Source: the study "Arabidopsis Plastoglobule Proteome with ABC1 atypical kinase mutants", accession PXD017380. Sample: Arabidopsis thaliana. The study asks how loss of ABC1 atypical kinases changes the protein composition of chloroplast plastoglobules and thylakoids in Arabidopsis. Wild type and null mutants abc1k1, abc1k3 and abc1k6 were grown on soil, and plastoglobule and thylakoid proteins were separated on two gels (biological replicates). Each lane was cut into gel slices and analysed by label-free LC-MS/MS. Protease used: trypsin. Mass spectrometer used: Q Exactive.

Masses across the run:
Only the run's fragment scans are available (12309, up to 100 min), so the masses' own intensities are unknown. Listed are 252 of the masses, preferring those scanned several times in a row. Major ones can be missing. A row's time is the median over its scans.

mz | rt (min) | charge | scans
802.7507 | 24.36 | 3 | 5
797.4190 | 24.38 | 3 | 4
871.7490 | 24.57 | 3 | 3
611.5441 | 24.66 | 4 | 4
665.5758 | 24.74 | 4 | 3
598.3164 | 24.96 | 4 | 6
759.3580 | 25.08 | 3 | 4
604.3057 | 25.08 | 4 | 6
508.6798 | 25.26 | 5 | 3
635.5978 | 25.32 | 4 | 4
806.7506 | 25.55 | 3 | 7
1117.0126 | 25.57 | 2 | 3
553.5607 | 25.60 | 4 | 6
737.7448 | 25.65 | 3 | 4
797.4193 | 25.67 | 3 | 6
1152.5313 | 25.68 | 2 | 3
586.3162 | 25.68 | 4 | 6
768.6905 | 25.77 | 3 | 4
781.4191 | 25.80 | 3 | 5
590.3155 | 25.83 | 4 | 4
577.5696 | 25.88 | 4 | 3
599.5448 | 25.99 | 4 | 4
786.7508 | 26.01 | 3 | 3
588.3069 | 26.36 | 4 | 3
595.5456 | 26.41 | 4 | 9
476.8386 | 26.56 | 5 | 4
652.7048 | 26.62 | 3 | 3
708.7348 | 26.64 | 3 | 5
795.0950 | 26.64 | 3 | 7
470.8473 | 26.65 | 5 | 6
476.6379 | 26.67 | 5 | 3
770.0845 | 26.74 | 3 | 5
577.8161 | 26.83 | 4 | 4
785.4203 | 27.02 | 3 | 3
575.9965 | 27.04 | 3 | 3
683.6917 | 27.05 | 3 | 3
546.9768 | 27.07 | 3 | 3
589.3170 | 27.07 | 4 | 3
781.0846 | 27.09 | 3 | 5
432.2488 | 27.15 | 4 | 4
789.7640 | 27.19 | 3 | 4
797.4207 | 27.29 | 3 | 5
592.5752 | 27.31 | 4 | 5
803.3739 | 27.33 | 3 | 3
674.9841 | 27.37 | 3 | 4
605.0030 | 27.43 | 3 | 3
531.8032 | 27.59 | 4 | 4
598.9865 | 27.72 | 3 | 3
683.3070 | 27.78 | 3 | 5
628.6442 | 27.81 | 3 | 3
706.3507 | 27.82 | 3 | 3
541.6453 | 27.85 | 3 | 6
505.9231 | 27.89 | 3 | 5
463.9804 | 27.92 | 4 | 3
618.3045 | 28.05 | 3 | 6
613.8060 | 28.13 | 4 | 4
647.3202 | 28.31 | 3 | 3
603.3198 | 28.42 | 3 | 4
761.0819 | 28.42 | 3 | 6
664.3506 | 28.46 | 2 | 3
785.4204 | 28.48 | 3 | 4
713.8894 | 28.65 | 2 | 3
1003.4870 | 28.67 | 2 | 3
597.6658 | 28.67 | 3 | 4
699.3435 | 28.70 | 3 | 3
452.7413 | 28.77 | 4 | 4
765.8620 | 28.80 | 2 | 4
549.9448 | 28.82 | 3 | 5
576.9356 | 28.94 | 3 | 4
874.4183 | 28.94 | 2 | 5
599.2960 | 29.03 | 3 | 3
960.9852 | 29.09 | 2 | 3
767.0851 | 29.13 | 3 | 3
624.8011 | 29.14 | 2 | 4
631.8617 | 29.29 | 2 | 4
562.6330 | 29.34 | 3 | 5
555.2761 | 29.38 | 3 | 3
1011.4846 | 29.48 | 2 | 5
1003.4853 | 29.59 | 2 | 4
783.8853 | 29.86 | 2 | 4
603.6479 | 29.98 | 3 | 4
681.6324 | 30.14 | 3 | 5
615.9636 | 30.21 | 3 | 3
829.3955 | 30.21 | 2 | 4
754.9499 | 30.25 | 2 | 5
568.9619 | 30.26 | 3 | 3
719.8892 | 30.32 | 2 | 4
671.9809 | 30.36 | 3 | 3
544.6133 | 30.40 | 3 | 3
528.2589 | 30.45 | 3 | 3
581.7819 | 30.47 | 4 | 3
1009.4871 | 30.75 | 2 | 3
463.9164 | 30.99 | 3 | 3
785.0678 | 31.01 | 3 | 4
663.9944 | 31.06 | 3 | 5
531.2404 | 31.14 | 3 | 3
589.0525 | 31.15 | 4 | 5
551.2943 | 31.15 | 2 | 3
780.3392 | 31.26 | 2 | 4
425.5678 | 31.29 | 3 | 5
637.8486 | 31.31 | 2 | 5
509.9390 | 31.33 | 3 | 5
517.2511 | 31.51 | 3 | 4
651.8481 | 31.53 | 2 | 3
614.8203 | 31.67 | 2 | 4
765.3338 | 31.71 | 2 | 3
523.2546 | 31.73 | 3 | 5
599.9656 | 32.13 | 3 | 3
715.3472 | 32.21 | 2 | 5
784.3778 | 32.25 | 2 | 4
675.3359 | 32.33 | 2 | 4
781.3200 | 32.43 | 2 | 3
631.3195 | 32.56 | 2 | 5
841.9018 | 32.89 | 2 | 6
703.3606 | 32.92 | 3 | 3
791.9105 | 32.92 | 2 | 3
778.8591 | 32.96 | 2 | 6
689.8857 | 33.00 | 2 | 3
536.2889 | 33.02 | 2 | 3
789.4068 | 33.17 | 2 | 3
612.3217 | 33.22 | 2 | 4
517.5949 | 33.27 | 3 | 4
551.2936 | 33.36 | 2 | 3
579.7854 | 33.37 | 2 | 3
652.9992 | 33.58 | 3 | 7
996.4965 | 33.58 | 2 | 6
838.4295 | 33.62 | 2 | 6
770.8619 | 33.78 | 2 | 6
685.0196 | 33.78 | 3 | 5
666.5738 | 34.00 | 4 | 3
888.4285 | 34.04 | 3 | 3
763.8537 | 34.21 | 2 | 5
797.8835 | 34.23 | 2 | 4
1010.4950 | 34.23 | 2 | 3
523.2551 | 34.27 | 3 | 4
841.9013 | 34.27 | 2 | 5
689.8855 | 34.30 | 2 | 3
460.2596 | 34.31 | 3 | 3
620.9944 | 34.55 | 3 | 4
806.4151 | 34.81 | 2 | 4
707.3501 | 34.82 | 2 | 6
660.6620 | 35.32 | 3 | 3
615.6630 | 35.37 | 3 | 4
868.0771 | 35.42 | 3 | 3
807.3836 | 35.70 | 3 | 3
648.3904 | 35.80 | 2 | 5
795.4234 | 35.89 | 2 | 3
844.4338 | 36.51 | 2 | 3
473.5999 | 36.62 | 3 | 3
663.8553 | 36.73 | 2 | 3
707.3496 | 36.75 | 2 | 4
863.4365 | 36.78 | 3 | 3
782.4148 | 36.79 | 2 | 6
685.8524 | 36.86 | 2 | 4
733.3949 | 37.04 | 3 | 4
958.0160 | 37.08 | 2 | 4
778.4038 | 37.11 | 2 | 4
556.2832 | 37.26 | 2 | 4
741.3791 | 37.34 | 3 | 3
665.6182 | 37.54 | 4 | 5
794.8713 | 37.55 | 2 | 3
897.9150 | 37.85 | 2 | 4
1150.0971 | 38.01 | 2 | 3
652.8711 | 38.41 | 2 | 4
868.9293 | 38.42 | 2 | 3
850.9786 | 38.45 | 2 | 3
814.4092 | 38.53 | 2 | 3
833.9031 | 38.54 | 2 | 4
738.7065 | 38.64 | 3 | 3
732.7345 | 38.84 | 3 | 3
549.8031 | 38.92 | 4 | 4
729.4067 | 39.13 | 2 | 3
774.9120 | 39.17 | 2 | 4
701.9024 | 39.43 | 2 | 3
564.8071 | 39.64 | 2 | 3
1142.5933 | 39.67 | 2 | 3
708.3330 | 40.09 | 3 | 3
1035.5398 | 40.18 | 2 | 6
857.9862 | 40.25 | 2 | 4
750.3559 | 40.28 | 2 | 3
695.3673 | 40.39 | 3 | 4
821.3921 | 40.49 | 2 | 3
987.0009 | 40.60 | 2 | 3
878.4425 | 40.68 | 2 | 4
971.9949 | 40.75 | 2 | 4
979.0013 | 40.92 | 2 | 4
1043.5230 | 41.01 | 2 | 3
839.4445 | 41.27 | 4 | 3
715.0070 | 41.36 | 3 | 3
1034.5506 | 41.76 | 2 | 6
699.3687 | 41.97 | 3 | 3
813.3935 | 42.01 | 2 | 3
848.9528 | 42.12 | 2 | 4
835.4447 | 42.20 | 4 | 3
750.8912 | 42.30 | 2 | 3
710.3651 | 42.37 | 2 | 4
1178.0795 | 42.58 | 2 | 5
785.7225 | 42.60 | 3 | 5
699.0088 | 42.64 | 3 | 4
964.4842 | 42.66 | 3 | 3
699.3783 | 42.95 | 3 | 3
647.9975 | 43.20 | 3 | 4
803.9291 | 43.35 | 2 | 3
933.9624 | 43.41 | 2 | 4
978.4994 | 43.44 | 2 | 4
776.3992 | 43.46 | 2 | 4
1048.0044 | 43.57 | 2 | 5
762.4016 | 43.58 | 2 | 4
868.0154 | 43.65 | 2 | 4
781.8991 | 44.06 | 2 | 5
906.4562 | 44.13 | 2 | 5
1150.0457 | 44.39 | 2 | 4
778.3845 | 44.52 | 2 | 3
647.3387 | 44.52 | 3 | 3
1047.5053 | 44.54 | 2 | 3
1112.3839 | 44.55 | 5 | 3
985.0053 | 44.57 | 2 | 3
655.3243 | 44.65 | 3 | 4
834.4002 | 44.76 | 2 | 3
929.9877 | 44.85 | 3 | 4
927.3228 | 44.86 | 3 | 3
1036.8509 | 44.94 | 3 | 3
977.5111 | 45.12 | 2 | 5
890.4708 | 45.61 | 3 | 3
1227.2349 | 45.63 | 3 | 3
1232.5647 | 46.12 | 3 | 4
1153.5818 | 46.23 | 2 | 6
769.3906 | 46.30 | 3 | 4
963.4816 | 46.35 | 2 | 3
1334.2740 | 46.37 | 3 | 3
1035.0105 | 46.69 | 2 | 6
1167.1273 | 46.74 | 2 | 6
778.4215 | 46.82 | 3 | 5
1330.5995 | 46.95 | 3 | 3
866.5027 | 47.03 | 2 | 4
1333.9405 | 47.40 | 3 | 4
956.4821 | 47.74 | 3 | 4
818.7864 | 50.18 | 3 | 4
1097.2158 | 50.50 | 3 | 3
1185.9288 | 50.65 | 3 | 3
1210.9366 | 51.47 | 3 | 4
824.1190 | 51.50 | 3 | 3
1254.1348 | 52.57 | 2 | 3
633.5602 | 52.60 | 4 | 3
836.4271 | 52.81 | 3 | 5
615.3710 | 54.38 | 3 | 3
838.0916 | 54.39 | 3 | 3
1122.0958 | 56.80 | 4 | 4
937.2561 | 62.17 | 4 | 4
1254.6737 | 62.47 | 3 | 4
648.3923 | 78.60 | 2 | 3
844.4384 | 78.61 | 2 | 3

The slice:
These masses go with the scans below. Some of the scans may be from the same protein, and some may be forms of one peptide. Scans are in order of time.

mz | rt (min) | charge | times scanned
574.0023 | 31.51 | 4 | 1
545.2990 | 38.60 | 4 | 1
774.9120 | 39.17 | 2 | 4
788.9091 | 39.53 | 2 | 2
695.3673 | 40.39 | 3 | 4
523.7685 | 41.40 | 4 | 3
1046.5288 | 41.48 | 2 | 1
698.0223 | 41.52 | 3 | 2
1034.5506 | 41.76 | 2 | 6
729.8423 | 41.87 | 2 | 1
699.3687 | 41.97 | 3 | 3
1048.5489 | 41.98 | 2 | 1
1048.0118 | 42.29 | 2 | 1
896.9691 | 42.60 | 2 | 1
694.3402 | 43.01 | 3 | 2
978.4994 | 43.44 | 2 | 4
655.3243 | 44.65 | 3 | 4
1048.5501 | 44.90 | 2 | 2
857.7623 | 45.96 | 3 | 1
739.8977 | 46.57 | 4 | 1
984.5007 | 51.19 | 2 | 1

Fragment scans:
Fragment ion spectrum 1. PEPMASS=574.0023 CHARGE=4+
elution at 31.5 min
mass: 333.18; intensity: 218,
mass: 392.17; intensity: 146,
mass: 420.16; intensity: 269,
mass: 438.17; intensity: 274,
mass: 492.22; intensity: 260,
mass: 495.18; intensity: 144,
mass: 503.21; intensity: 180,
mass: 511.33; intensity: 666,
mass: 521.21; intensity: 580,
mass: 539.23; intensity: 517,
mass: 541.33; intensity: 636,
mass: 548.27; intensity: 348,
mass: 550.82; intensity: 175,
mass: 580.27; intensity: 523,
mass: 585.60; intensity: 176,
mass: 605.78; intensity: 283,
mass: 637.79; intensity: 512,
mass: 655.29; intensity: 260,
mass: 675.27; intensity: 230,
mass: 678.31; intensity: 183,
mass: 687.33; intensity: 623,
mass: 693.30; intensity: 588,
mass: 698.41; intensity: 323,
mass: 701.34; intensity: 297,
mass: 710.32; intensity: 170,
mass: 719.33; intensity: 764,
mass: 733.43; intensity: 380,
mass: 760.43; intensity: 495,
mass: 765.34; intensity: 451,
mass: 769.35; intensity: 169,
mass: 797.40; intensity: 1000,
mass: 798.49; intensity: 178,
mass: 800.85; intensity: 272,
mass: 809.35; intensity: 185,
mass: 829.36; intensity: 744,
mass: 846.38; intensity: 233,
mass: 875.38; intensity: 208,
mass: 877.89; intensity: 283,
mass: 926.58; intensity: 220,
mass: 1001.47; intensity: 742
Labelled peaks:
- y8^2+, 580.27
- y9^2+ +D, 637.79
- y10^2+ +Y, 719.33
- y11^2+ +Y, 800.85
- y12^2+ +G, 829.36
- y13^2+ +P, 877.89
- y13^3+, 585.60
- b4, 438.17
- b5 +T, 539.23
- b7 +PG, 693.30
- y5-H2O, 765.34
- y8-CH4SO^2+, 548.27
- y9-CH4SO^2+, 605.78
- y10-H2O^2+, 710.32
- b4-H2O, 420.16
- b5-H2O, 521.21
- b7-H2O, 675.27
- internal-YDGR, 492.22
Likeliest peptide: EHGNTPGYYDGRYWTM(ox)W(ox)K - unlikely, 20%; or EHGNTPGYYDGRYW(ox)TM(ox)WK - unlikely, 15%
Same sequence; the site is what is uncertain.
Protein: Ribulose bisphosphate carboxylase small subunit 2B, chloroplastic (RBCS-2B, P10797) (or a close relative), if the peptide is right

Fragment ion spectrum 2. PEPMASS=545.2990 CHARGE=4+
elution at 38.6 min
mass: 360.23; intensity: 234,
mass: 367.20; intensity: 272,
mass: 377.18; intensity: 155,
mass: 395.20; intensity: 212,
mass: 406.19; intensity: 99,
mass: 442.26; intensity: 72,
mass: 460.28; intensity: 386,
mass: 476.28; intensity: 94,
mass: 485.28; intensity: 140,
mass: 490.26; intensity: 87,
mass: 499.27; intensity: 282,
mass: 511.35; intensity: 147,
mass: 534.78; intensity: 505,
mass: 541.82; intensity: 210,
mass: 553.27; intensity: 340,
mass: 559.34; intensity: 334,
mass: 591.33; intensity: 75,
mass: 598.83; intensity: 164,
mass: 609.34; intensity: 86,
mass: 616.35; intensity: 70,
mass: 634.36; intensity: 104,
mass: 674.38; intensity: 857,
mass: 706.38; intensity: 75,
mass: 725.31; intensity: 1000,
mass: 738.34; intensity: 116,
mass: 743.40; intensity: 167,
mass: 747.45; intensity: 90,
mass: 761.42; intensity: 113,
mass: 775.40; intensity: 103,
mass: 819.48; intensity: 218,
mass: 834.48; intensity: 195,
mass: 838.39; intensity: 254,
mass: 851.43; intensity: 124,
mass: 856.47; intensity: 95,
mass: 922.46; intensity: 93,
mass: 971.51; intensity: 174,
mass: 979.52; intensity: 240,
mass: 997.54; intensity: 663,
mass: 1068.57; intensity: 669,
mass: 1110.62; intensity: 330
Labelled peaks:
- y4, 460.28
- y5 +V, 559.34
- y6 +D, 674.38
- y7 +S, 761.42
- y9 +D(-h2o)L, 971.51
- y10 +P, 1068.57
- y10^2+, 534.78
- y11^2+ +L, 591.33
- b5, 634.36
- b6 +L, 747.45
- b7 +S, 834.48
- b8 +Y, 997.54
- b8^2+, 499.27
- b9 +L, 1110.62
- y4-H2O, 442.26
- y7-H2O, 743.40
- y8-H2O, 856.47
- b5-H2O, 616.35
- b8-H2O, 979.52
- b8-H2O^2+, 490.26
- b15-NH3^2+, 851.43
Likeliest peptide: KKFETLSYLPD(-h2o)LSDVELAK - possible, 50%; or KKFETLSYLPDLS(-h2o)DVELAK - unlikely, 35%
Same sequence; the site is what is uncertain.
Protein: Ribulose bisphosphate carboxylase small subunit 2B, chloroplastic (RBCS-2B, P10797) (or a close relative)

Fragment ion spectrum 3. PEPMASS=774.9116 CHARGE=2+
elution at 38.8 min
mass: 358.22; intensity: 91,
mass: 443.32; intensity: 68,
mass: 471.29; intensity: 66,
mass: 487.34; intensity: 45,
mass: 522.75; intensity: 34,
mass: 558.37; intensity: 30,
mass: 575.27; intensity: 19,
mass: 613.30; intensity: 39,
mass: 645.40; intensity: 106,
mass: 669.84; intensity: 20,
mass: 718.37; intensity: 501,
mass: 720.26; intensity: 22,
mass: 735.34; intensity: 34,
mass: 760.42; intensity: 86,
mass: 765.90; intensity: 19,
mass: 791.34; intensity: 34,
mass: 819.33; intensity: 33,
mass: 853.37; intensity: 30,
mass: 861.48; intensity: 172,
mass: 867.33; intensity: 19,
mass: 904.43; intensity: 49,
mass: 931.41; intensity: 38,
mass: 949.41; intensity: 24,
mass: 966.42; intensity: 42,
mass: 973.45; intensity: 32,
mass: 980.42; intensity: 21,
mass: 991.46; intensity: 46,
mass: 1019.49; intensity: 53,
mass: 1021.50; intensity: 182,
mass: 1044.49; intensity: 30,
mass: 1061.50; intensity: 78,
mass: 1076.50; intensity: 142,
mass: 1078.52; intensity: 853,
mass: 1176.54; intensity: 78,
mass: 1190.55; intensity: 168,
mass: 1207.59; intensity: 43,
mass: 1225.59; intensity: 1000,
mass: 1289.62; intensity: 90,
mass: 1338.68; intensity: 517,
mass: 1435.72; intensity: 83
Labelled peaks:
- y5, 558.37
- y6 +S, 645.40
- y7 +D, 760.42
- y8 +T, 861.48
- y9 +C(cam), 1021.50
- y10 +G, 1078.52
- y11 +F, 1225.59
- y11^2+, 613.30
- y12 +L, 1338.68
- y12^2+, 669.84
- y13 +P, 1435.72
- y13^2+, 718.37
- b4, 471.29
- b8, 904.43
- b9 +S, 991.46
- b11 +AQ, 1190.55
- b12 +V, 1289.62
- y10-NH3, 1061.50
- y11-H2O, 1207.59
- b9-H2O, 973.45
- b10-H2O, 1044.49
- parent-H2O^2+, 765.90
- internal-PLFGC(cam), 575.27
Likeliest peptide: LPLFGC(cam)TDSAQVLK - confident, 99%
Protein: Ribulose bisphosphate carboxylase small subunit 2B, chloroplastic (RBCS-2B, P10797) (or a close relative)

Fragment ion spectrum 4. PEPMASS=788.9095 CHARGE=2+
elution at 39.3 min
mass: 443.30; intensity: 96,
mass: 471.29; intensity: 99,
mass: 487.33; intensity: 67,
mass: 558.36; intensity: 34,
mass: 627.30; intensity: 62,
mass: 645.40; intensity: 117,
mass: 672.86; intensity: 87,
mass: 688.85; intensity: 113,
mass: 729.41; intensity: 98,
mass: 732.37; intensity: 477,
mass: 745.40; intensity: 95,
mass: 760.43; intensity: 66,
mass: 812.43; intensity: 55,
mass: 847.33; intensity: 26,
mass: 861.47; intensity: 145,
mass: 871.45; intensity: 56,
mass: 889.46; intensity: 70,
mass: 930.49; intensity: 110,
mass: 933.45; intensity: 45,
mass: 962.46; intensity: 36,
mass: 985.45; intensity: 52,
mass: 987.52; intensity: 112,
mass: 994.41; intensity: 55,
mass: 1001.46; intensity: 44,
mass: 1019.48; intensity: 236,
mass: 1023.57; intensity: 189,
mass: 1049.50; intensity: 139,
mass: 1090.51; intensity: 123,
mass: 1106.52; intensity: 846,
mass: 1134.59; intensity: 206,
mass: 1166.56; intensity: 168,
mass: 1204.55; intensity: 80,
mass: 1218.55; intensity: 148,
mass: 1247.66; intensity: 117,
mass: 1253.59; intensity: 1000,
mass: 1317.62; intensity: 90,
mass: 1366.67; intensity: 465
Relative to scan 3, the neutral mass is about 28.00 Da heavier. The peaks in common include that scan's b4, y5, y6 and y7. Shifted by that mass: that scan's b11 to 1218.55, b12 to 1317.62, y8 to 889.46, y9 to 1049.50, y10 to 1106.52.
Labelled peaks:
- y4, 487.33
- y5 +A, 558.36
- y6 +S, 645.40
- y7 +D, 760.43
- y8 +T(fo), 889.46
- y9 +C(cam), 1049.50
- y10 +G, 1106.52
- y11 +F, 1253.59
- y11^2+, 627.30
- y12 +L, 1366.67
- y13^2+ +P, 732.37
- b4, 471.29
- b11, 1218.55
- b12 +V, 1317.62
- y8-H2O, 871.45
- a4, 443.30
Likeliest peptide: LPLFGC(cam)T(fo)DSAQVLK - probable, 90%
Protein: Ribulose bisphosphate carboxylase small subunit 2B, chloroplastic (RBCS-2B, P10797) (or a close relative)

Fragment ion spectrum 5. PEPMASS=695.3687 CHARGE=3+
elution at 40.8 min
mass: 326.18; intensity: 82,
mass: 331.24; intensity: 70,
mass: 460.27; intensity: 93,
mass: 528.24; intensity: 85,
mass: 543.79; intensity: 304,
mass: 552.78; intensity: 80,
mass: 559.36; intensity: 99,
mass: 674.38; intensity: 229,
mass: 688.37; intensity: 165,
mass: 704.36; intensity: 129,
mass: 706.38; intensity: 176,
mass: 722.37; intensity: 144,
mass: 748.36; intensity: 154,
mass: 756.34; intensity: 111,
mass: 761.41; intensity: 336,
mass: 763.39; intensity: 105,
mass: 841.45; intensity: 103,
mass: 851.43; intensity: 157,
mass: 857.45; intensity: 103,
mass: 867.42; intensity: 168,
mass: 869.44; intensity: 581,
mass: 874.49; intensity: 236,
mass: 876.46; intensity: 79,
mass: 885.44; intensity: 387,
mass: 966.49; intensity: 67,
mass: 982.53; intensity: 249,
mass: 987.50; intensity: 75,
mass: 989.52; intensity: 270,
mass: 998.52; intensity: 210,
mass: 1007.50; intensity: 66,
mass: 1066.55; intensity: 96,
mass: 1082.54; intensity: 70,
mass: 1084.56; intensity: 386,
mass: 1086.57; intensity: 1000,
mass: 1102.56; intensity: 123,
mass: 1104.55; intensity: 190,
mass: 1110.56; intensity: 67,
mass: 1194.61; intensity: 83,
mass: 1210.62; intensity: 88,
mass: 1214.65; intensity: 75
Labelled peaks:
- y3 +LAK, 331.24
- y4 +E, 460.27
- y6 +DV, 674.38
- y7 +S, 761.41
- y8 +L, 874.49
- y9 +D, 989.52
- y10 +P(ox), 1102.56
- b6, 706.38
- b7 +Y, 869.44
- b8 +L, 982.53
- b10 +P(ox)D, 1210.62
- b13^2+ +LSD, 763.39
- y10-H2O, 1084.56
- b6-H2O, 688.37
- b7-H2O, 851.43
- a7, 841.45
Likeliest peptide: KFETLSYLP(ox)DLSDVELAK - unlikely, 35%
Protein: Ribulose bisphosphate carboxylase small subunit 2B, chloroplastic (RBCS-2B, P10797) (or a close relative), if the peptide is right

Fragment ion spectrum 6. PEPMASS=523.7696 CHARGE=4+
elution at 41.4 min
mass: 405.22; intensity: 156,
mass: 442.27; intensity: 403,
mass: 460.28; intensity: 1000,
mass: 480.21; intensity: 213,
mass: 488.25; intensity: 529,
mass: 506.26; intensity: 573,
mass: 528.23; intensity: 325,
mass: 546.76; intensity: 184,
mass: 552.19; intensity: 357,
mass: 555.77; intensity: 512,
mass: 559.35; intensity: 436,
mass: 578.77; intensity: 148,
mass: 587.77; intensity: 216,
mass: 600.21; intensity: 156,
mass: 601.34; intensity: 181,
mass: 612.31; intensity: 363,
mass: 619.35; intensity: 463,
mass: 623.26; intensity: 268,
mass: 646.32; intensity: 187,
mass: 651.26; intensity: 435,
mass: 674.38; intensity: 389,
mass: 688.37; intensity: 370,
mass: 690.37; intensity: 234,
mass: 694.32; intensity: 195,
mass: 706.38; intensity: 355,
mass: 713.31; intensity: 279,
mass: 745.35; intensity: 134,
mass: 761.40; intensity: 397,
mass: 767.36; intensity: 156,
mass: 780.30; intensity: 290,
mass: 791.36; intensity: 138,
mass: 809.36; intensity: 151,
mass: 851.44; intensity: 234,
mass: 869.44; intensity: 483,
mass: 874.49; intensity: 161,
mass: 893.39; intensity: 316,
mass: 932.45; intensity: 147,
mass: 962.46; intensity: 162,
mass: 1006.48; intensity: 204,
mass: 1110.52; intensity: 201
Labelled peaks:
- y4, 460.28
- y5 +V, 559.35
- y6 +D, 674.38
- y7 +S, 761.40
- y8 +L, 874.49
- y10 +PD(al), 1110.52
- y10^2+, 555.77
- y11^2+ +L, 612.31
- b3 +KFE, 405.22
- b4 +T, 506.26
- b5 +L, 619.35
- b6 +S, 706.38
- b7 +Y, 869.44
- b13^2+, 767.36
- y4-H2O, 442.27
- y10-H2O^2+, 546.76
- b4-H2O, 488.25
- b5-H2O, 601.34
- b6-H2O, 688.37
- b7-H2O, 851.44
- internal-PD(al)LSD, 552.19
- internal-PD(al)LSDV, 651.26
Likeliest peptide: KFETLSYLPDLSDVELAK, carrying an aluminium ion in place of three protons (+23.958 Da) at an undetermined site - probable, 90%
Protein: Ribulose bisphosphate carboxylase small subunit 2B, chloroplastic (RBCS-2B, P10797) (or a close relative)

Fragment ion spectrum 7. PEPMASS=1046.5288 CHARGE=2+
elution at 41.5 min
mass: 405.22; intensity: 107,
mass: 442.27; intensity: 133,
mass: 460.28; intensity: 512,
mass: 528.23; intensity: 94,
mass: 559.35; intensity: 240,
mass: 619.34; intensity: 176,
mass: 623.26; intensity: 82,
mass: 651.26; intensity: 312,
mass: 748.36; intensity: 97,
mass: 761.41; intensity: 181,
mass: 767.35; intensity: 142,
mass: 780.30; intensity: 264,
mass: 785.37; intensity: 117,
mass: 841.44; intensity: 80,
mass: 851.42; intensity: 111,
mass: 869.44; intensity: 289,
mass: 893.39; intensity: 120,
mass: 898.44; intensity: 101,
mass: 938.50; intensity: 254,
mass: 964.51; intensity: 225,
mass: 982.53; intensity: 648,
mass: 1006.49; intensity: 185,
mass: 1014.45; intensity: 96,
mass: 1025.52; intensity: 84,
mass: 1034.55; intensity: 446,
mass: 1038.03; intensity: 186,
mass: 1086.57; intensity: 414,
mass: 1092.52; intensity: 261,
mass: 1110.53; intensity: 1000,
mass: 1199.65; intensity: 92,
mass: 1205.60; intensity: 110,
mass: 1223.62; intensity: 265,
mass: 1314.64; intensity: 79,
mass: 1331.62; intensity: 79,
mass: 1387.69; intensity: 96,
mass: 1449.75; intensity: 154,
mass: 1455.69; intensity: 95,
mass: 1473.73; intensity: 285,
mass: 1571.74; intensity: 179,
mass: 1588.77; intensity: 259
Labelled peaks:
- y4, 460.28
- y5 +V, 559.35
- y7 +SD(al), 785.37
- y8 +L, 898.44
- y10 +PD, 1110.53
- y11 +L, 1223.62
- y13 +SY, 1473.73
- b3 +KFE, 405.22
- b5 +TL, 619.34
- b7 +SY, 869.44
- b8 +L, 982.53
- b13^2+, 767.35
- y4-H2O, 442.27
- y10-H2O, 1092.52
- y11-H2O, 1205.60
- y13-H2O, 1455.69
- b8-H2O, 964.51
- parent-NH3^2+, 1038.03
- internal-PDLSD(al)V, 651.26
Likeliest peptide: KFETLSYLPDLSDVELAK with an aluminium ion in place of three protons (+23.958 Da); the site is not settled - possible, 40%
Protein: Ribulose bisphosphate carboxylase small subunit 2B, chloroplastic (RBCS-2B, P10797) (or a close relative), if the peptide is right

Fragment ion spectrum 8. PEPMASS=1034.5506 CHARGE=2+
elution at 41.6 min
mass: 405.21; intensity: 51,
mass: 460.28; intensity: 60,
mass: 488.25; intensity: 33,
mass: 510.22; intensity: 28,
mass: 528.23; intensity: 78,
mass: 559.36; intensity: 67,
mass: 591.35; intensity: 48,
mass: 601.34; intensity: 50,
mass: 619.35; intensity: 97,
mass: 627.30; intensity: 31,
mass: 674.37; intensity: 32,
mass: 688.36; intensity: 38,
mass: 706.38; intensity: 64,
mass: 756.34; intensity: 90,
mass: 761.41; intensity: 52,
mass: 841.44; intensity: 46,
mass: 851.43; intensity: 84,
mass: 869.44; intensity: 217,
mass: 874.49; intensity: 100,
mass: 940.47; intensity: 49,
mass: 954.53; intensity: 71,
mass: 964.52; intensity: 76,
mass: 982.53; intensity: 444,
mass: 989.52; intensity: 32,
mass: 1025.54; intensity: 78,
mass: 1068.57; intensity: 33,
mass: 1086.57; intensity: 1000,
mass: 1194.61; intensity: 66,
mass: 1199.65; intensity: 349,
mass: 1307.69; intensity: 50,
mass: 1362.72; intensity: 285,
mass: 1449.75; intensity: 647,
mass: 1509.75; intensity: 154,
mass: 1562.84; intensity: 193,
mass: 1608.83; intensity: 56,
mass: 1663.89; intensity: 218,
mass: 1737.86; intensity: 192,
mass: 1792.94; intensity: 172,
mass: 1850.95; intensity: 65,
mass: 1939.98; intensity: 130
Compared with scan 6, the neutral mass is about 23.96 Da lighter. Recurring here: scan 6's b3, b5, b6, b7, y4, y6, y7 and y8. Shifted by that mass: scan 6's y10 to 1086.57.
Labelled peaks:
- y4, 460.28
- y6 +DV, 674.37
- y7 +S, 761.41
- y8 +L, 874.49
- y9 +D, 989.52
- y10 +P, 1086.57
- y11 +L, 1199.65
- y12 +Y, 1362.72
- y13 +S, 1449.75
- y14 +L, 1562.84
- y15 +T, 1663.89
- y16 +E, 1792.94
- y17 +F, 1939.98
- b3 +KFE, 405.21
- b5 +TL, 619.35
- b6 +S, 706.38
- b7 +Y, 869.44
- b8 +L, 982.53
- b10 +PD, 1194.61
- b11 +L, 1307.69
- b13 +SD, 1509.75
- b14 +V, 1608.83
- b15 +E, 1737.86
- b16 +L, 1850.95
- b4-H2O, 488.25
- b5-H2O, 601.34
- b7-H2O, 851.43
- b8-H2O, 964.52
- a5, 591.35
- a7, 841.44
- a8, 954.53
- parent-H2O^2+, 1025.54
- internal-PDLSD, 528.23
- internal-PDLSDV, 627.30
Likeliest peptide: KFETLSYLPDLSDVELAK - confident, 99%
Protein: Ribulose bisphosphate carboxylase small subunit 2B, chloroplastic (RBCS-2B, P10797) (or a close relative)

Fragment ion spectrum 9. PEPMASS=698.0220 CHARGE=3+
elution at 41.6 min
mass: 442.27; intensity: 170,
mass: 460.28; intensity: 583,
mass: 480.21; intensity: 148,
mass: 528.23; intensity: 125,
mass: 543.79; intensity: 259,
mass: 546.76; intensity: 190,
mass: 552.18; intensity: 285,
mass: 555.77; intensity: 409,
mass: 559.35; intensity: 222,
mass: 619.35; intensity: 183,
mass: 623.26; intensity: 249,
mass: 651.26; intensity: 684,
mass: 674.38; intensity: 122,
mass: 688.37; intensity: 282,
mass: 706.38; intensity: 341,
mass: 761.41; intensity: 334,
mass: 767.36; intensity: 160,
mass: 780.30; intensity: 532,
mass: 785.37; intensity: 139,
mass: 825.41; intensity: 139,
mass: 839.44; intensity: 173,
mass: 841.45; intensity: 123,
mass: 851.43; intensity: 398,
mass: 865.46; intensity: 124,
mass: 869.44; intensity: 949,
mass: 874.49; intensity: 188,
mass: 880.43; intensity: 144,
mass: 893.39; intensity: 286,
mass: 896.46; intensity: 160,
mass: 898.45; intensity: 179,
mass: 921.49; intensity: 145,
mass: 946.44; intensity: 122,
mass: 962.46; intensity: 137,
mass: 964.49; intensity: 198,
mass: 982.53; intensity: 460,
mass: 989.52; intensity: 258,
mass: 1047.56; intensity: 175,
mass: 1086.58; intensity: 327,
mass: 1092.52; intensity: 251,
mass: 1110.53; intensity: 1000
Same neutral mass as scan 6, at another charge and at about the same time. Recurring here: scan 6's b13^2+, y4, y5, y6, y7, y8, y10 and y10^2+.
Labelled peaks:
- y4, 460.28
- y5 +V, 559.35
- y6 +D, 674.38
- y7 +S, 761.41
- y8 +L, 874.49
- y10 +PD(al), 1110.53
- y10^2+, 555.77
- b5, 619.35
- b6 +S, 706.38
- b7 +Y, 869.44
- b8 +L, 982.53
- b13^2+, 767.36
- y4-H2O, 442.27
- y10-H2O, 1092.52
- y10-H2O^2+, 546.76
- b6-H2O, 688.37
- b7-H2O, 851.43
- a7, 841.45
- internal-PD(al)LSDV, 651.26
Likeliest peptide: KFETLSYLPDLSDVELAK and an aluminium ion in place of three protons (+23.958 Da), position not fixed by the fragments - probable, 90%
Protein: Ribulose bisphosphate carboxylase small subunit 2B, chloroplastic (RBCS-2B, P10797) (or a close relative)

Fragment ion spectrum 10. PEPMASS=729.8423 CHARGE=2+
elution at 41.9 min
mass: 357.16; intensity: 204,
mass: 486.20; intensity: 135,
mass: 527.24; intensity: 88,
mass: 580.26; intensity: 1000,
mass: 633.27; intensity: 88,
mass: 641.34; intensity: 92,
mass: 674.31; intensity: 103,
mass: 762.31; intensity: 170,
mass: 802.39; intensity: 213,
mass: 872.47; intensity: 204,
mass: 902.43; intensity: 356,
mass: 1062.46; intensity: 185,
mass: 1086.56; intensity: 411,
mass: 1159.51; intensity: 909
Labelled peaks:
- y4, 527.24
- y5 +F, 674.31
- y7 +VE, 902.43
- y8 +C(cam), 1062.46
- y9 +P, 1159.51
- y9^2+, 580.26
- internal-PC(cam)V, 357.16
- internal-PC(cam)VE, 486.20
- internal-PC(cam)VEF, 633.27
Likeliest peptide: WIPC(cam)VEFELEH - confident, 99%
Protein: Ribulose bisphosphate carboxylase small subunit 2B, chloroplastic (RBCS-2B, P10797) (or a close relative)

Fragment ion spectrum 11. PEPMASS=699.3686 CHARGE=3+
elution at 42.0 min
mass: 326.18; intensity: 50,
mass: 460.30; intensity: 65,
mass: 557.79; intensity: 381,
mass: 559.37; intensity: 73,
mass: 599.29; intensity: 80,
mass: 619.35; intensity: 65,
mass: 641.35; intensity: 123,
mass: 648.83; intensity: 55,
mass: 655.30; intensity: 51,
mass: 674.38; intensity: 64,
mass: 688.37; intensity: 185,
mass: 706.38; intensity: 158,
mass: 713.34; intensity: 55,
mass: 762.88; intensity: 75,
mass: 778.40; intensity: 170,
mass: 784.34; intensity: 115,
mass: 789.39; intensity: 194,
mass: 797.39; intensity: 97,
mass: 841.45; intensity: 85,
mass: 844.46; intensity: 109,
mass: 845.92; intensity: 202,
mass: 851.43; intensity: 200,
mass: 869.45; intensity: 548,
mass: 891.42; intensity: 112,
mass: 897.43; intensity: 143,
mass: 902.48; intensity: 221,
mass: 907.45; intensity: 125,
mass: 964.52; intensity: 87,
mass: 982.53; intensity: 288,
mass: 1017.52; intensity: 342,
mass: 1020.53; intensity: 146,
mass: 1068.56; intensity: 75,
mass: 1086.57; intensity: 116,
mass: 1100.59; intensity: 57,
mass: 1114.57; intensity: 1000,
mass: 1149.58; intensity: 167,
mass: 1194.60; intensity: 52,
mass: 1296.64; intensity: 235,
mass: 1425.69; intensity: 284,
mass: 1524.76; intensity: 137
Labelled peaks:
- y6, 674.38
- y7 +S(fo), 789.39
- y8 +L, 902.48
- y9 +D, 1017.52
- y10 +P, 1114.57
- y10^2+, 557.79
- b5, 619.35
- b6 +S, 706.38
- b7 +Y, 869.45
- b8 +L, 982.53
- b10 +PD, 1194.60
- b6-H2O, 688.37
- b7-H2O, 851.43
- b8-H2O, 964.52
- a7, 841.45
- internal-PDLS(fo)DV, 655.30
Likeliest peptide: KFETLSYLPDLS(fo)DVELAK - possible, 40%
Protein: Ribulose bisphosphate carboxylase small subunit 2B, chloroplastic (RBCS-2B, P10797) (or a close relative), if the peptide is right

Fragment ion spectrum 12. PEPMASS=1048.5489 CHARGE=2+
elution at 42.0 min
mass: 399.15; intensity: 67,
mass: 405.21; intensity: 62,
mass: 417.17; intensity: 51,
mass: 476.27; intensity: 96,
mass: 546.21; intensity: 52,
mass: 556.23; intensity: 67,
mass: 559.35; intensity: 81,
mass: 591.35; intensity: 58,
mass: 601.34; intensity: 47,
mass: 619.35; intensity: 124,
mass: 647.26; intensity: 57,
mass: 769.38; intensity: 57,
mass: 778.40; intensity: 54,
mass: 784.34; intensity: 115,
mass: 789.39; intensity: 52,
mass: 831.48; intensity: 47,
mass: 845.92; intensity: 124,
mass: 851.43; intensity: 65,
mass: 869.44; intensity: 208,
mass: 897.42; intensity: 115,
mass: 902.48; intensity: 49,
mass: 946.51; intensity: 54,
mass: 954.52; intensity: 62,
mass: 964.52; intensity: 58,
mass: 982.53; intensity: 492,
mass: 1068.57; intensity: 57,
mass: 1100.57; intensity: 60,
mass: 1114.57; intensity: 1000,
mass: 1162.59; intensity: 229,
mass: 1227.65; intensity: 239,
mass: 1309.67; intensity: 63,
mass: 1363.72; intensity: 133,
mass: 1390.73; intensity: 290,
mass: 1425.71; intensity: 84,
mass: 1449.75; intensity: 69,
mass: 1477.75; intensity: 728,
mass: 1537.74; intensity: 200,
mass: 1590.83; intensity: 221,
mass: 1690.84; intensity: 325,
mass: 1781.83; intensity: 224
Relative to scan 8, the neutral mass is about 28.00 Da heavier. The peaks in common include scan 8's b3, b5, b7 and b8. Shifted by that mass: scan 8's b13 to 1537.74, y7 to 789.39, y8 to 902.48, y10 to 1114.57, y11 to 1227.65.
Labelled peaks:
- y5, 559.35
- y7 +S(fo)D, 789.39
- y8 +L, 902.48
- y10 +PD, 1114.57
- y11 +L, 1227.65
- y12 +Y, 1390.73
- y13 +S, 1477.75
- y14 +L, 1590.83
- b3 +KFE, 405.21
- b5 +TL, 619.35
- b7 +SY, 869.44
- b8 +L, 982.53
- b13, 1537.74
- b13^2+, 769.38
- b5-H2O, 601.34
- b7-H2O, 851.43
- b8-H2O, 964.52
- a5, 591.35
Likeliest peptide: KFETLSYLPDLS(fo)DVELAK - probable, 85%
Protein: Ribulose bisphosphate carboxylase small subunit 2B, chloroplastic (RBCS-2B, P10797) (or a close relative)

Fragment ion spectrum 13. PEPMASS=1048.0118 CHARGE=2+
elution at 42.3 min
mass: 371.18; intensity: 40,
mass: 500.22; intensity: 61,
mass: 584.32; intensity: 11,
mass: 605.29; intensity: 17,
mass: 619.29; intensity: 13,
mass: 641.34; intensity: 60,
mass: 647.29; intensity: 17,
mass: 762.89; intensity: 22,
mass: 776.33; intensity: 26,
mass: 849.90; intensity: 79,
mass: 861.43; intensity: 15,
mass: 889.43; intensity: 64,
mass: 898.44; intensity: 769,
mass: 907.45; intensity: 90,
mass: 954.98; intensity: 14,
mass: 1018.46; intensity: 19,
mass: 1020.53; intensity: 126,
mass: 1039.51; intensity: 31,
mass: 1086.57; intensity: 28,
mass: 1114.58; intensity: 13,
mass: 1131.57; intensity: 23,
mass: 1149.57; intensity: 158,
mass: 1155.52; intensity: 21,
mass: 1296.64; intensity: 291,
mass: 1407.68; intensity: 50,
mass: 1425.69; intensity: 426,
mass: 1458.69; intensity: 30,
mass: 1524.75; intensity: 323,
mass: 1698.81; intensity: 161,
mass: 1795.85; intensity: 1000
Compared with scan 10, the neutral mass is about 636.34 Da heavier. Shifted by that mass, divided by the ion's charge: that scan's y8 to 1698.81 (y13 here), y9 to 1795.85 (y14 here), y9^2+ to 898.44 (y14^2+ here).
Labelled peaks:
- y4, 584.32
- y5 +G, 641.34
- y7 +EH, 907.45
- y8 +L, 1020.53
- y9 +E, 1149.57
- y10 +F, 1296.64
- y11 +E, 1425.69
- y12 +V, 1524.75
- y12^2+, 762.89
- y13 +C(pam), 1698.81
- y13^2+, 849.90
- y14 +P, 1795.85
- y14^2+, 898.44
- y15^2+ +I, 954.98
- y7-H2O, 889.43
- y9-H2O, 1131.57
- y11-H2O, 1407.68
- internal-PC(pam)VE, 500.22
- internal-PC(pam)VEF, 647.29
- internal-PC(pam)VEFE, 776.33
Likeliest peptide: WIPC(pam)VEFELEHGFVYR - probable, 90%
Protein: Ribulose bisphosphate carboxylase small subunit 2B, chloroplastic (RBCS-2B, P10797) (or a close relative)

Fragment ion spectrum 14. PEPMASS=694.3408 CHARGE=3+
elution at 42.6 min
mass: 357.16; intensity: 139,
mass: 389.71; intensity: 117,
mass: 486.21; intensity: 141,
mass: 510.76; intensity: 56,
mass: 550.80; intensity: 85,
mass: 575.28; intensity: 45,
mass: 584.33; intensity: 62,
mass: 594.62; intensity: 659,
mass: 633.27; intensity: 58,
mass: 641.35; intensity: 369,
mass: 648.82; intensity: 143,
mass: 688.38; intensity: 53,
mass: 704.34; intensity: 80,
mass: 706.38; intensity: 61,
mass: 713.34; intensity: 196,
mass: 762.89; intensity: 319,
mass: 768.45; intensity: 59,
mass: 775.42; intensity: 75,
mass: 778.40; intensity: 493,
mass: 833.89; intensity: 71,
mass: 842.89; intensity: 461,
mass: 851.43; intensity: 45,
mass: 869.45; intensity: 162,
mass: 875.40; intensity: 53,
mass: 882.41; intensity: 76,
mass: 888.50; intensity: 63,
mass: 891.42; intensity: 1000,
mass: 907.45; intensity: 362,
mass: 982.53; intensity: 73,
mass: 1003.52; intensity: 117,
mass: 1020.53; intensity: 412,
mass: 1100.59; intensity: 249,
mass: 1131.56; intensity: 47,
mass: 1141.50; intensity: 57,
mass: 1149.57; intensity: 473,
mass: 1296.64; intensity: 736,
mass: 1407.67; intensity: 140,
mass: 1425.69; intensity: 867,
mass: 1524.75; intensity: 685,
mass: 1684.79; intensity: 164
Relative to scan 13, the neutral mass is about 14.01 Da lighter. Recurring here: that scan's y5, y7, y8, y9, y10, y11, y12 and y12^2+. Shifted by that mass, divided by the ion's charge: that scan's y13 to 1684.79, y13^2+ to 842.89, y14^2+ to 891.42.
Labelled peaks:
- y4, 584.33
- y5 +G, 641.35
- y6 +H, 778.40
- y6^2+, 389.71
- y7 +E, 907.45
- y8 +L, 1020.53
- y8^2+, 510.76
- y9 +E, 1149.57
- y9^2+, 575.28
- y10 +F, 1296.64
- y10^2+, 648.82
- y11 +E, 1425.69
- y11^2+, 713.34
- y12 +V, 1524.75
- y12^2+, 762.89
- y13 +C(cam), 1684.79
- y13^2+, 842.89
- y14^2+ +P, 891.42
- y14^3+, 594.62
- y9-H2O, 1131.56
- y11-H2O, 1407.67
- y11-H2O^2+, 704.34
- y13-H2O^2+, 833.89
- y14-H2O^2+, 882.41
- internal-PC(cam)V, 357.16
- internal-PC(cam)VE, 486.21
- internal-PC(cam)VEF, 633.27
Likeliest peptide: WIPC(cam)VEFELEHGFVYR - confident, 99%
Protein: Ribulose bisphosphate carboxylase small subunit 2B, chloroplastic (RBCS-2B, P10797) (or a close relative)
Likely interfering peptide: KFETLSYLPDLTDVELAK/3 at m/z 694.71, with b6 706.38, y7 775.42, b7 869.45, b8 982.53, y10 1100.59

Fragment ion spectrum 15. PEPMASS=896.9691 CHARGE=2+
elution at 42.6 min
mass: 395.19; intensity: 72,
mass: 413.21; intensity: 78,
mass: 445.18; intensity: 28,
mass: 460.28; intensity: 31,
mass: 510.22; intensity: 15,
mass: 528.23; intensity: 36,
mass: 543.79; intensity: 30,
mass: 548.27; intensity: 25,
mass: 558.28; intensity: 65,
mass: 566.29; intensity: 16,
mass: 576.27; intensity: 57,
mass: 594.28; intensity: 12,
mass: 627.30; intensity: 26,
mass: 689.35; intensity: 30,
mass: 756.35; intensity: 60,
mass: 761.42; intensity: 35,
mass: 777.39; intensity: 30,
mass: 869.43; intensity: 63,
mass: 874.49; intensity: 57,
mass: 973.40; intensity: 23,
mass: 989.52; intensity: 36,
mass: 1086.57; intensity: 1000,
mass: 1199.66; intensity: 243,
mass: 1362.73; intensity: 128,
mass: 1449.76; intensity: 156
Relative to scan 8, this peptide measures about 275.16 Da lighter. Shared peaks include that scan's y4, y7, y8, y9, y10, y11, y12 and y13. Shifted by that mass: scan 8's b7 to 594.28 (b5 here).
Labelled peaks:
- y4, 460.28
- y7 +SDV, 761.42
- y8 +L, 874.49
- y9 +D, 989.52
- y10 +P, 1086.57
- y10^2+, 543.79
- y11 +L, 1199.66
- y12 +Y, 1362.73
- y13 +S, 1449.76
- b5, 594.28
- b4-H2O, 413.21
- b5-H2O, 576.27
- b6-H2O, 689.35
- internal-PDLSD, 528.23
- internal-PDLSDV, 627.30
Likeliest peptide: ETLSYLPDLSDVELAK - confident, 99%
Protein: Ribulose bisphosphate carboxylase small subunit 2B, chloroplastic (RBCS-2B, P10797) (or a close relative)

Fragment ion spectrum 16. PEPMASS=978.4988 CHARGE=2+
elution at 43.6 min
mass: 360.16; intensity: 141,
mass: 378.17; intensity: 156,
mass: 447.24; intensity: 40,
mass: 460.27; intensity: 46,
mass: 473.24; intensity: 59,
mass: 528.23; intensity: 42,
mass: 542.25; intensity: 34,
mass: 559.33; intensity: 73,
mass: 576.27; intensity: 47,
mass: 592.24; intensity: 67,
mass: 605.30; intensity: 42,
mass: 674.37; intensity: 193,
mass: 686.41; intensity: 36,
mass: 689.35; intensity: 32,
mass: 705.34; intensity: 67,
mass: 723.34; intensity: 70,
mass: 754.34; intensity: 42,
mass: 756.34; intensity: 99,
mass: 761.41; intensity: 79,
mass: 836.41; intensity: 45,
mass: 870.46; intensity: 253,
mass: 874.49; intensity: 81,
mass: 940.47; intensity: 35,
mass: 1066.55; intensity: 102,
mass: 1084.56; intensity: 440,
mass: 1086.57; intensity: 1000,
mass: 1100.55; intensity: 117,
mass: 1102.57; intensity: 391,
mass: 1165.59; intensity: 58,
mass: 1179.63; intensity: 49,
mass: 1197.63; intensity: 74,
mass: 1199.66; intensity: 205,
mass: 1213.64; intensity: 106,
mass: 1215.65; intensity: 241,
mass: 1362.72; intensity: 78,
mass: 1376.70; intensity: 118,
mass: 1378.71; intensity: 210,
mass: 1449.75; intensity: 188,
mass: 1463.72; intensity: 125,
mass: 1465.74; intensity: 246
Relative to scan 8, this peptide measures about 112.10 Da lighter. The peaks in common include that scan's y6, y7 and y8.
Labelled peaks:
- y6, 674.37
- y7 +S, 761.41
- y8 +L, 874.49
- y10 +P(ox)D, 1102.57
- y11 +L, 1215.65
- y12 +Y, 1378.71
- y13 +S, 1465.74
- b3 +FET, 378.17
- y10-H2O, 1084.56
- y11-H2O, 1197.63
- b4-H2O, 473.24
- b6-H2O, 723.34
- b7-H2O, 836.41
Likeliest peptide: FETLSYLP(ox)DLSDVELAK - likely, 75%
Protein: Ribulose bisphosphate carboxylase small subunit 2B, chloroplastic (RBCS-2B, P10797) (or a close relative), if the peptide is right

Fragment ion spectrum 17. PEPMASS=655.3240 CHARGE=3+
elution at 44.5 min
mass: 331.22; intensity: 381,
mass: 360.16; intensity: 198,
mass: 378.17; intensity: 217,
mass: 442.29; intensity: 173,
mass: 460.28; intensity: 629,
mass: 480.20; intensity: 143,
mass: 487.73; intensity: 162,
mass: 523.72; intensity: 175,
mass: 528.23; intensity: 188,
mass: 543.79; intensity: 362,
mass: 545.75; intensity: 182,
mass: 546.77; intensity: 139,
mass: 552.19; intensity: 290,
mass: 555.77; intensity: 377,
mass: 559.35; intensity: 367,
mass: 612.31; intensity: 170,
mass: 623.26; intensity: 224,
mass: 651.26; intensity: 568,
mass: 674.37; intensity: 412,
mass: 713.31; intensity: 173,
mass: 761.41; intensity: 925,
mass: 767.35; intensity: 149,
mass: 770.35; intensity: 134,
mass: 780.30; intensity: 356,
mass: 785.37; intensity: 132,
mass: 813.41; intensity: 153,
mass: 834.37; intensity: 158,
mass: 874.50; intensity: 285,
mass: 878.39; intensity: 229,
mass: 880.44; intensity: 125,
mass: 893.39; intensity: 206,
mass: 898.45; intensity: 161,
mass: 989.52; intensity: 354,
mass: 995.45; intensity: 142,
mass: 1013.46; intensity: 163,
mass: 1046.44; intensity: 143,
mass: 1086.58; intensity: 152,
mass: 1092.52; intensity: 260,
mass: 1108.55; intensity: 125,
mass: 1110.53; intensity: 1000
Compared with scan 9, the neutral mass is about 128.09 Da lighter. The peaks in common include that scan's y4, y5, y6, y7, y8, y10 and y10^2+.
Labelled peaks:
- y4, 460.28
- y5 +V, 559.35
- y6 +D, 674.37
- y7 +S, 761.41
- y8 +L, 874.50
- y9 +D(al), 1013.46
- y10 +P, 1110.53
- y10^2+, 555.77
- y11^2+ +L, 612.31
- b3 +FET, 378.17
- y9-H2O, 995.45
- y10-H2O, 1092.52
- y10-H2O^2+, 546.77
- b3-H2O, 360.16
- internal-PD(al)LSD, 552.19
- internal-PD(al)LSDV, 651.26
Likeliest peptide: FETLSYLPDLSDVELAK and an aluminium ion in place of three protons (+23.958 Da), position not fixed by the fragments - probable, 90%
Protein: Ribulose bisphosphate carboxylase small subunit 2B, chloroplastic (RBCS-2B, P10797) (or a close relative)

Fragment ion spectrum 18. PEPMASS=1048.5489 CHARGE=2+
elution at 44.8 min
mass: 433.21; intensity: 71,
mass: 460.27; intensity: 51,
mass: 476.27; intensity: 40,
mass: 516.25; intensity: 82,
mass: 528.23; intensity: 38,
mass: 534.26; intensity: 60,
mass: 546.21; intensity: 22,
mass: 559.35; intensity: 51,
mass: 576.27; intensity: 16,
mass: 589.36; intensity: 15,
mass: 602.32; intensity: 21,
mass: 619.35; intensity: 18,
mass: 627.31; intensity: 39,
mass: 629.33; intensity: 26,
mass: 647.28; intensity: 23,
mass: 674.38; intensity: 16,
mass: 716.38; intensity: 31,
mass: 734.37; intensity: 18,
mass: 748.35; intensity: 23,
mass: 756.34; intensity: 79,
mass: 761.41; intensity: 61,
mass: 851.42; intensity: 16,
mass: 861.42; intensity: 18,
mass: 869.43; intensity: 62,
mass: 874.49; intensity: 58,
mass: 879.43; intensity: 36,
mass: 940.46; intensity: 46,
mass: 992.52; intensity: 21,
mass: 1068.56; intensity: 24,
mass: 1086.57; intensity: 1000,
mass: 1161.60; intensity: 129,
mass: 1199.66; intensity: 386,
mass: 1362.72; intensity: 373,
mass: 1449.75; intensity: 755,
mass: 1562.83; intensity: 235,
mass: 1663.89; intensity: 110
Relative to scan 8, the neutral mass is about 28.00 Da heavier. The peaks in common include that scan's y7, y8, y10, y11, y12, y13, y14 and y15. Shifted by that mass: that scan's b3 to 433.21, b6 to 734.37.
Labelled peaks:
- y4, 460.27
- y5 +V, 559.35
- y6 +D, 674.38
- y7 +S, 761.41
- y8 +L, 874.49
- y10 +PD, 1086.57
- y11 +L, 1199.66
- y12 +Y, 1362.72
- y13 +S, 1449.75
- y14 +L, 1562.83
- y15 +T, 1663.89
- b3 +K(fo)FE, 433.21
- b4 +T, 534.26
- b6 +LS, 734.37
- y10-H2O, 1068.56
- y13-H2O^2+, 716.38
- b4-H2O, 516.25
- b5-H2O, 629.33
- b7-H2O, 879.43
- b8-H2O, 992.52
- internal-PDLSD, 528.23
Likeliest peptide: K(fo)FETLSYLPDLSDVELAK - likely, 75%; or (fo)-KFETLSYLPDLSDVELAK - unlikely, 15%
Same sequence; the site is what is uncertain.
Protein: Ribulose bisphosphate carboxylase small subunit 2B, chloroplastic (RBCS-2B, P10797) (or a close relative)

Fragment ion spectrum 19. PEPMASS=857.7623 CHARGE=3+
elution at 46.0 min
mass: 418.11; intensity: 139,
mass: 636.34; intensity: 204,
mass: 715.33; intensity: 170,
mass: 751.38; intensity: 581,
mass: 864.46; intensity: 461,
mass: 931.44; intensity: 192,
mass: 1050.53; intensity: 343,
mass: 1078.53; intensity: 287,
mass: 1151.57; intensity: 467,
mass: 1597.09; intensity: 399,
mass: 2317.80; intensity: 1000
Labelled peaks:
- y5, 636.34
- y6 +D, 751.38
- y7 +L, 864.46
- y9 +DA, 1050.53
- y10 +T, 1151.57
- b8, 931.44
Likeliest peptide: KNEEETSLFTQLTDALDFSQVR - probable, 90%
Protein: GATA-type transcription activator N-terminal domain-containing protein (At3g56290, A0A384KZA2)

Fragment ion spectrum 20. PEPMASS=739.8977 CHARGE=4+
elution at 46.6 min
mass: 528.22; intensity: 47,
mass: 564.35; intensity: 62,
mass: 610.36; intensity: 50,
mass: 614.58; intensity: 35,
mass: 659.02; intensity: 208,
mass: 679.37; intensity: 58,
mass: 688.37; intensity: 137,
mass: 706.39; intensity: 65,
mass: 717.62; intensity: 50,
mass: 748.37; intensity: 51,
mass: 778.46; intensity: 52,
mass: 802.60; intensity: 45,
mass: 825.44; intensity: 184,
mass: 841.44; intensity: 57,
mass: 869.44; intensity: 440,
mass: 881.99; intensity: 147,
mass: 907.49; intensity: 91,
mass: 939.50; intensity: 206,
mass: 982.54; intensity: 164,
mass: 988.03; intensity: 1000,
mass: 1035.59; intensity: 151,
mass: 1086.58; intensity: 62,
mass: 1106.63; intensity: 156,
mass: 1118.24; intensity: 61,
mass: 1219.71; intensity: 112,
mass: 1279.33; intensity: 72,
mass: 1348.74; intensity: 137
Against scan 8, the neutral mass is about 888.48 Da heavier. The peaks in common include that scan's b6, b7 and b8. Moved by the same mass: scan 8's y4 to 1348.74 (y11 here).
Labelled peaks:
- y4, 564.35
- y5 +D, 679.37
- y6 +V, 778.46
- y7 +E, 907.49
- y8 +K, 1035.59
- y9 +A, 1106.63
- y10 +L, 1219.71
- y10^2+, 610.36
- y11 +E, 1348.74
- y14^2+ +SDV, 825.44
- y15^2+ +L, 881.99
- y16^2+ +D, 939.50
- y17^2+ +P, 988.03
- y17^3+, 659.02
- b6, 706.39
- b7 +Y, 869.44
- b8 +L, 982.54
- b6-H2O, 688.37
Likeliest peptide: KFETLSYLPDLSDVELAKEVDYLLR - confident, 99%
Protein: Ribulose bisphosphate carboxylase small subunit 2B, chloroplastic (RBCS-2B, P10797) (or a close relative)

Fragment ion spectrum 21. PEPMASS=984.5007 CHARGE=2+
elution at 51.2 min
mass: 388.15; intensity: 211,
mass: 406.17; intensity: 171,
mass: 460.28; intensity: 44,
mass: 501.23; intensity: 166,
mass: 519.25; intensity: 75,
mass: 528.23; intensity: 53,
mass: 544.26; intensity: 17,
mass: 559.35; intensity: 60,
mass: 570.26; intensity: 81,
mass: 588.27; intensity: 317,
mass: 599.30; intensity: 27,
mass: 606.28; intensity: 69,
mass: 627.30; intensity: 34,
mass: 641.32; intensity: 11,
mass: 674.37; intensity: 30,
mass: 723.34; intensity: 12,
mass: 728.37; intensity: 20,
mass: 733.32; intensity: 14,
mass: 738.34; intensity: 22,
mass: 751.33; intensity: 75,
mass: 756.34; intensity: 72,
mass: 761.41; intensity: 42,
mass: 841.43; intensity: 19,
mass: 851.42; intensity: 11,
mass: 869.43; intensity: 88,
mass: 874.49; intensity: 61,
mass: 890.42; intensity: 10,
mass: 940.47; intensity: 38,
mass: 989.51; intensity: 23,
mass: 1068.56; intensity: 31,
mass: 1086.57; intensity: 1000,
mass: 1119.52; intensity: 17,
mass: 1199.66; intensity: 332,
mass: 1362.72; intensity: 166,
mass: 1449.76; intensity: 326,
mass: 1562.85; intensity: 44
Against scan 17, the neutral mass is about 4.04 Da heavier. Shared peaks include scan 17's y4, y5, y6, y7 and y8.
Labelled peaks:
- y4, 460.28
- y5 +V, 559.35
- y6 +D, 674.37
- y7 +S, 761.41
- y8 +L, 874.49
- y10 +PD, 1086.57
- y11 +L, 1199.66
- y12 +Y, 1362.72
- y13 +S, 1449.76
- y14 +L, 1562.85
- b3 +(fo)-FET, 406.17
- b4 +L, 519.25
- b5 +S, 606.28
- y10-H2O, 1068.56
- b3-H2O, 388.15
- b4-H2O, 501.23
- b5-H2O, 588.27
- b6-H2O, 751.33
- internal-PDLSD, 528.23
- internal-PDLSDV, 627.30
Likeliest peptide: (fo)-FETLSYLPDLSDVELAK - likely, 75%; or FET(fo)LSYLPDLSDVELAK - unlikely, 10%
Same sequence; the site is what is uncertain.
Protein: Ribulose bisphosphate carboxylase small subunit 2B, chloroplastic (RBCS-2B, P10797) (or a close relative)

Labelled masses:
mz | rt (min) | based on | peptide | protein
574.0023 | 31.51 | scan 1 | EHGNTPGYYDGRYWTM(ox)W(ox)K (only a guess) | RBCS-2B (or a close relative), if the peptide is right
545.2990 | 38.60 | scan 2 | KKFETLSYLPD(-h2o)LSDVELAK (site uncertain) | RBCS-2B (or a close relative)
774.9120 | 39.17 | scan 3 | LPLFGC(cam)TDSAQVLK | RBCS-2B (or a close relative)
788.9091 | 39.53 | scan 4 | LPLFGC(cam)T(fo)DSAQVLK | RBCS-2B (or a close relative)
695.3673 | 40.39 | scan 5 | KFETLSYLP(ox)DLSDVELAK (only a guess) | RBCS-2B (or a close relative), if the peptide is right
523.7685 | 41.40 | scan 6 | KFETLSYLPDLSDVELAK + an aluminium ion in place of three protons (+23.958 Da) (site open) | RBCS-2B (or a close relative)
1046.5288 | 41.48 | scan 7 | KFETLSYLPDLSDVELAK and an aluminium ion in place of three protons (+23.958 Da), position not fixed by the fragments (only a guess) | RBCS-2B (or a close relative), if the peptide is right
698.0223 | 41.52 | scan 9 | KFETLSYLPDLSDVELAK and an aluminium ion in place of three protons (+23.958 Da), position not fixed by the fragments | RBCS-2B (or a close relative)
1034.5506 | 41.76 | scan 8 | KFETLSYLPDLSDVELAK | RBCS-2B (or a close relative)
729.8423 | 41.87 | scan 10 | WIPC(cam)VEFELEH | RBCS-2B (or a close relative)
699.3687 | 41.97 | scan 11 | KFETLSYLPDLS(fo)DVELAK (only a guess) | RBCS-2B (or a close relative), if the peptide is right
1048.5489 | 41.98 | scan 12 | KFETLSYLPDLS(fo)DVELAK | RBCS-2B (or a close relative)
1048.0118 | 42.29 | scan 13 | WIPC(pam)VEFELEHGFVYR | RBCS-2B (or a close relative)
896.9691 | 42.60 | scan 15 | ETLSYLPDLSDVELAK | RBCS-2B (or a close relative)
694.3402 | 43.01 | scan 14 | WIPC(cam)VEFELEHGFVYR | RBCS-2B (or a close relative)
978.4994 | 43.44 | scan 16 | FETLSYLP(ox)DLSDVELAK (uncertain) | RBCS-2B (or a close relative), if the peptide is right
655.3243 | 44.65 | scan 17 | FETLSYLPDLSDVELAK, carrying an aluminium ion in place of three protons (+23.958 Da) at an undetermined site | RBCS-2B (or a close relative)
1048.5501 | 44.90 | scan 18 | K(fo)FETLSYLPDLSDVELAK (site uncertain) | RBCS-2B (or a close relative)
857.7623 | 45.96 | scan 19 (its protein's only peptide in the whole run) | KNEEETSLFTQLTDALDFSQVR | GATA-type transcription activator N-terminal domain-containing protein (A0A384KZA2) (rests on one peptide)
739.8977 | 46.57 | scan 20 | KFETLSYLPDLSDVELAKEVDYLLR | RBCS-2B (or a close relative)
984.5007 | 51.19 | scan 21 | (fo)-FETLSYLPDLSDVELAK (site uncertain) | RBCS-2B (or a close relative)

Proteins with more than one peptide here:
- Scans 2, 3, 4, 6, 8, 9, 10, 12, 13, 14, 15, 17, 18, 20 and 21: 8 peptides of Ribulose bisphosphate carboxylase small subunit 2B, chloroplastic (RBCS-2B, P10797). These scans cover residues 65-90, 93-108 and 127-140 of its 181 residues. Each could also come from a close relative. Scans 1, 5, 7, 11 and 16 may belong here too.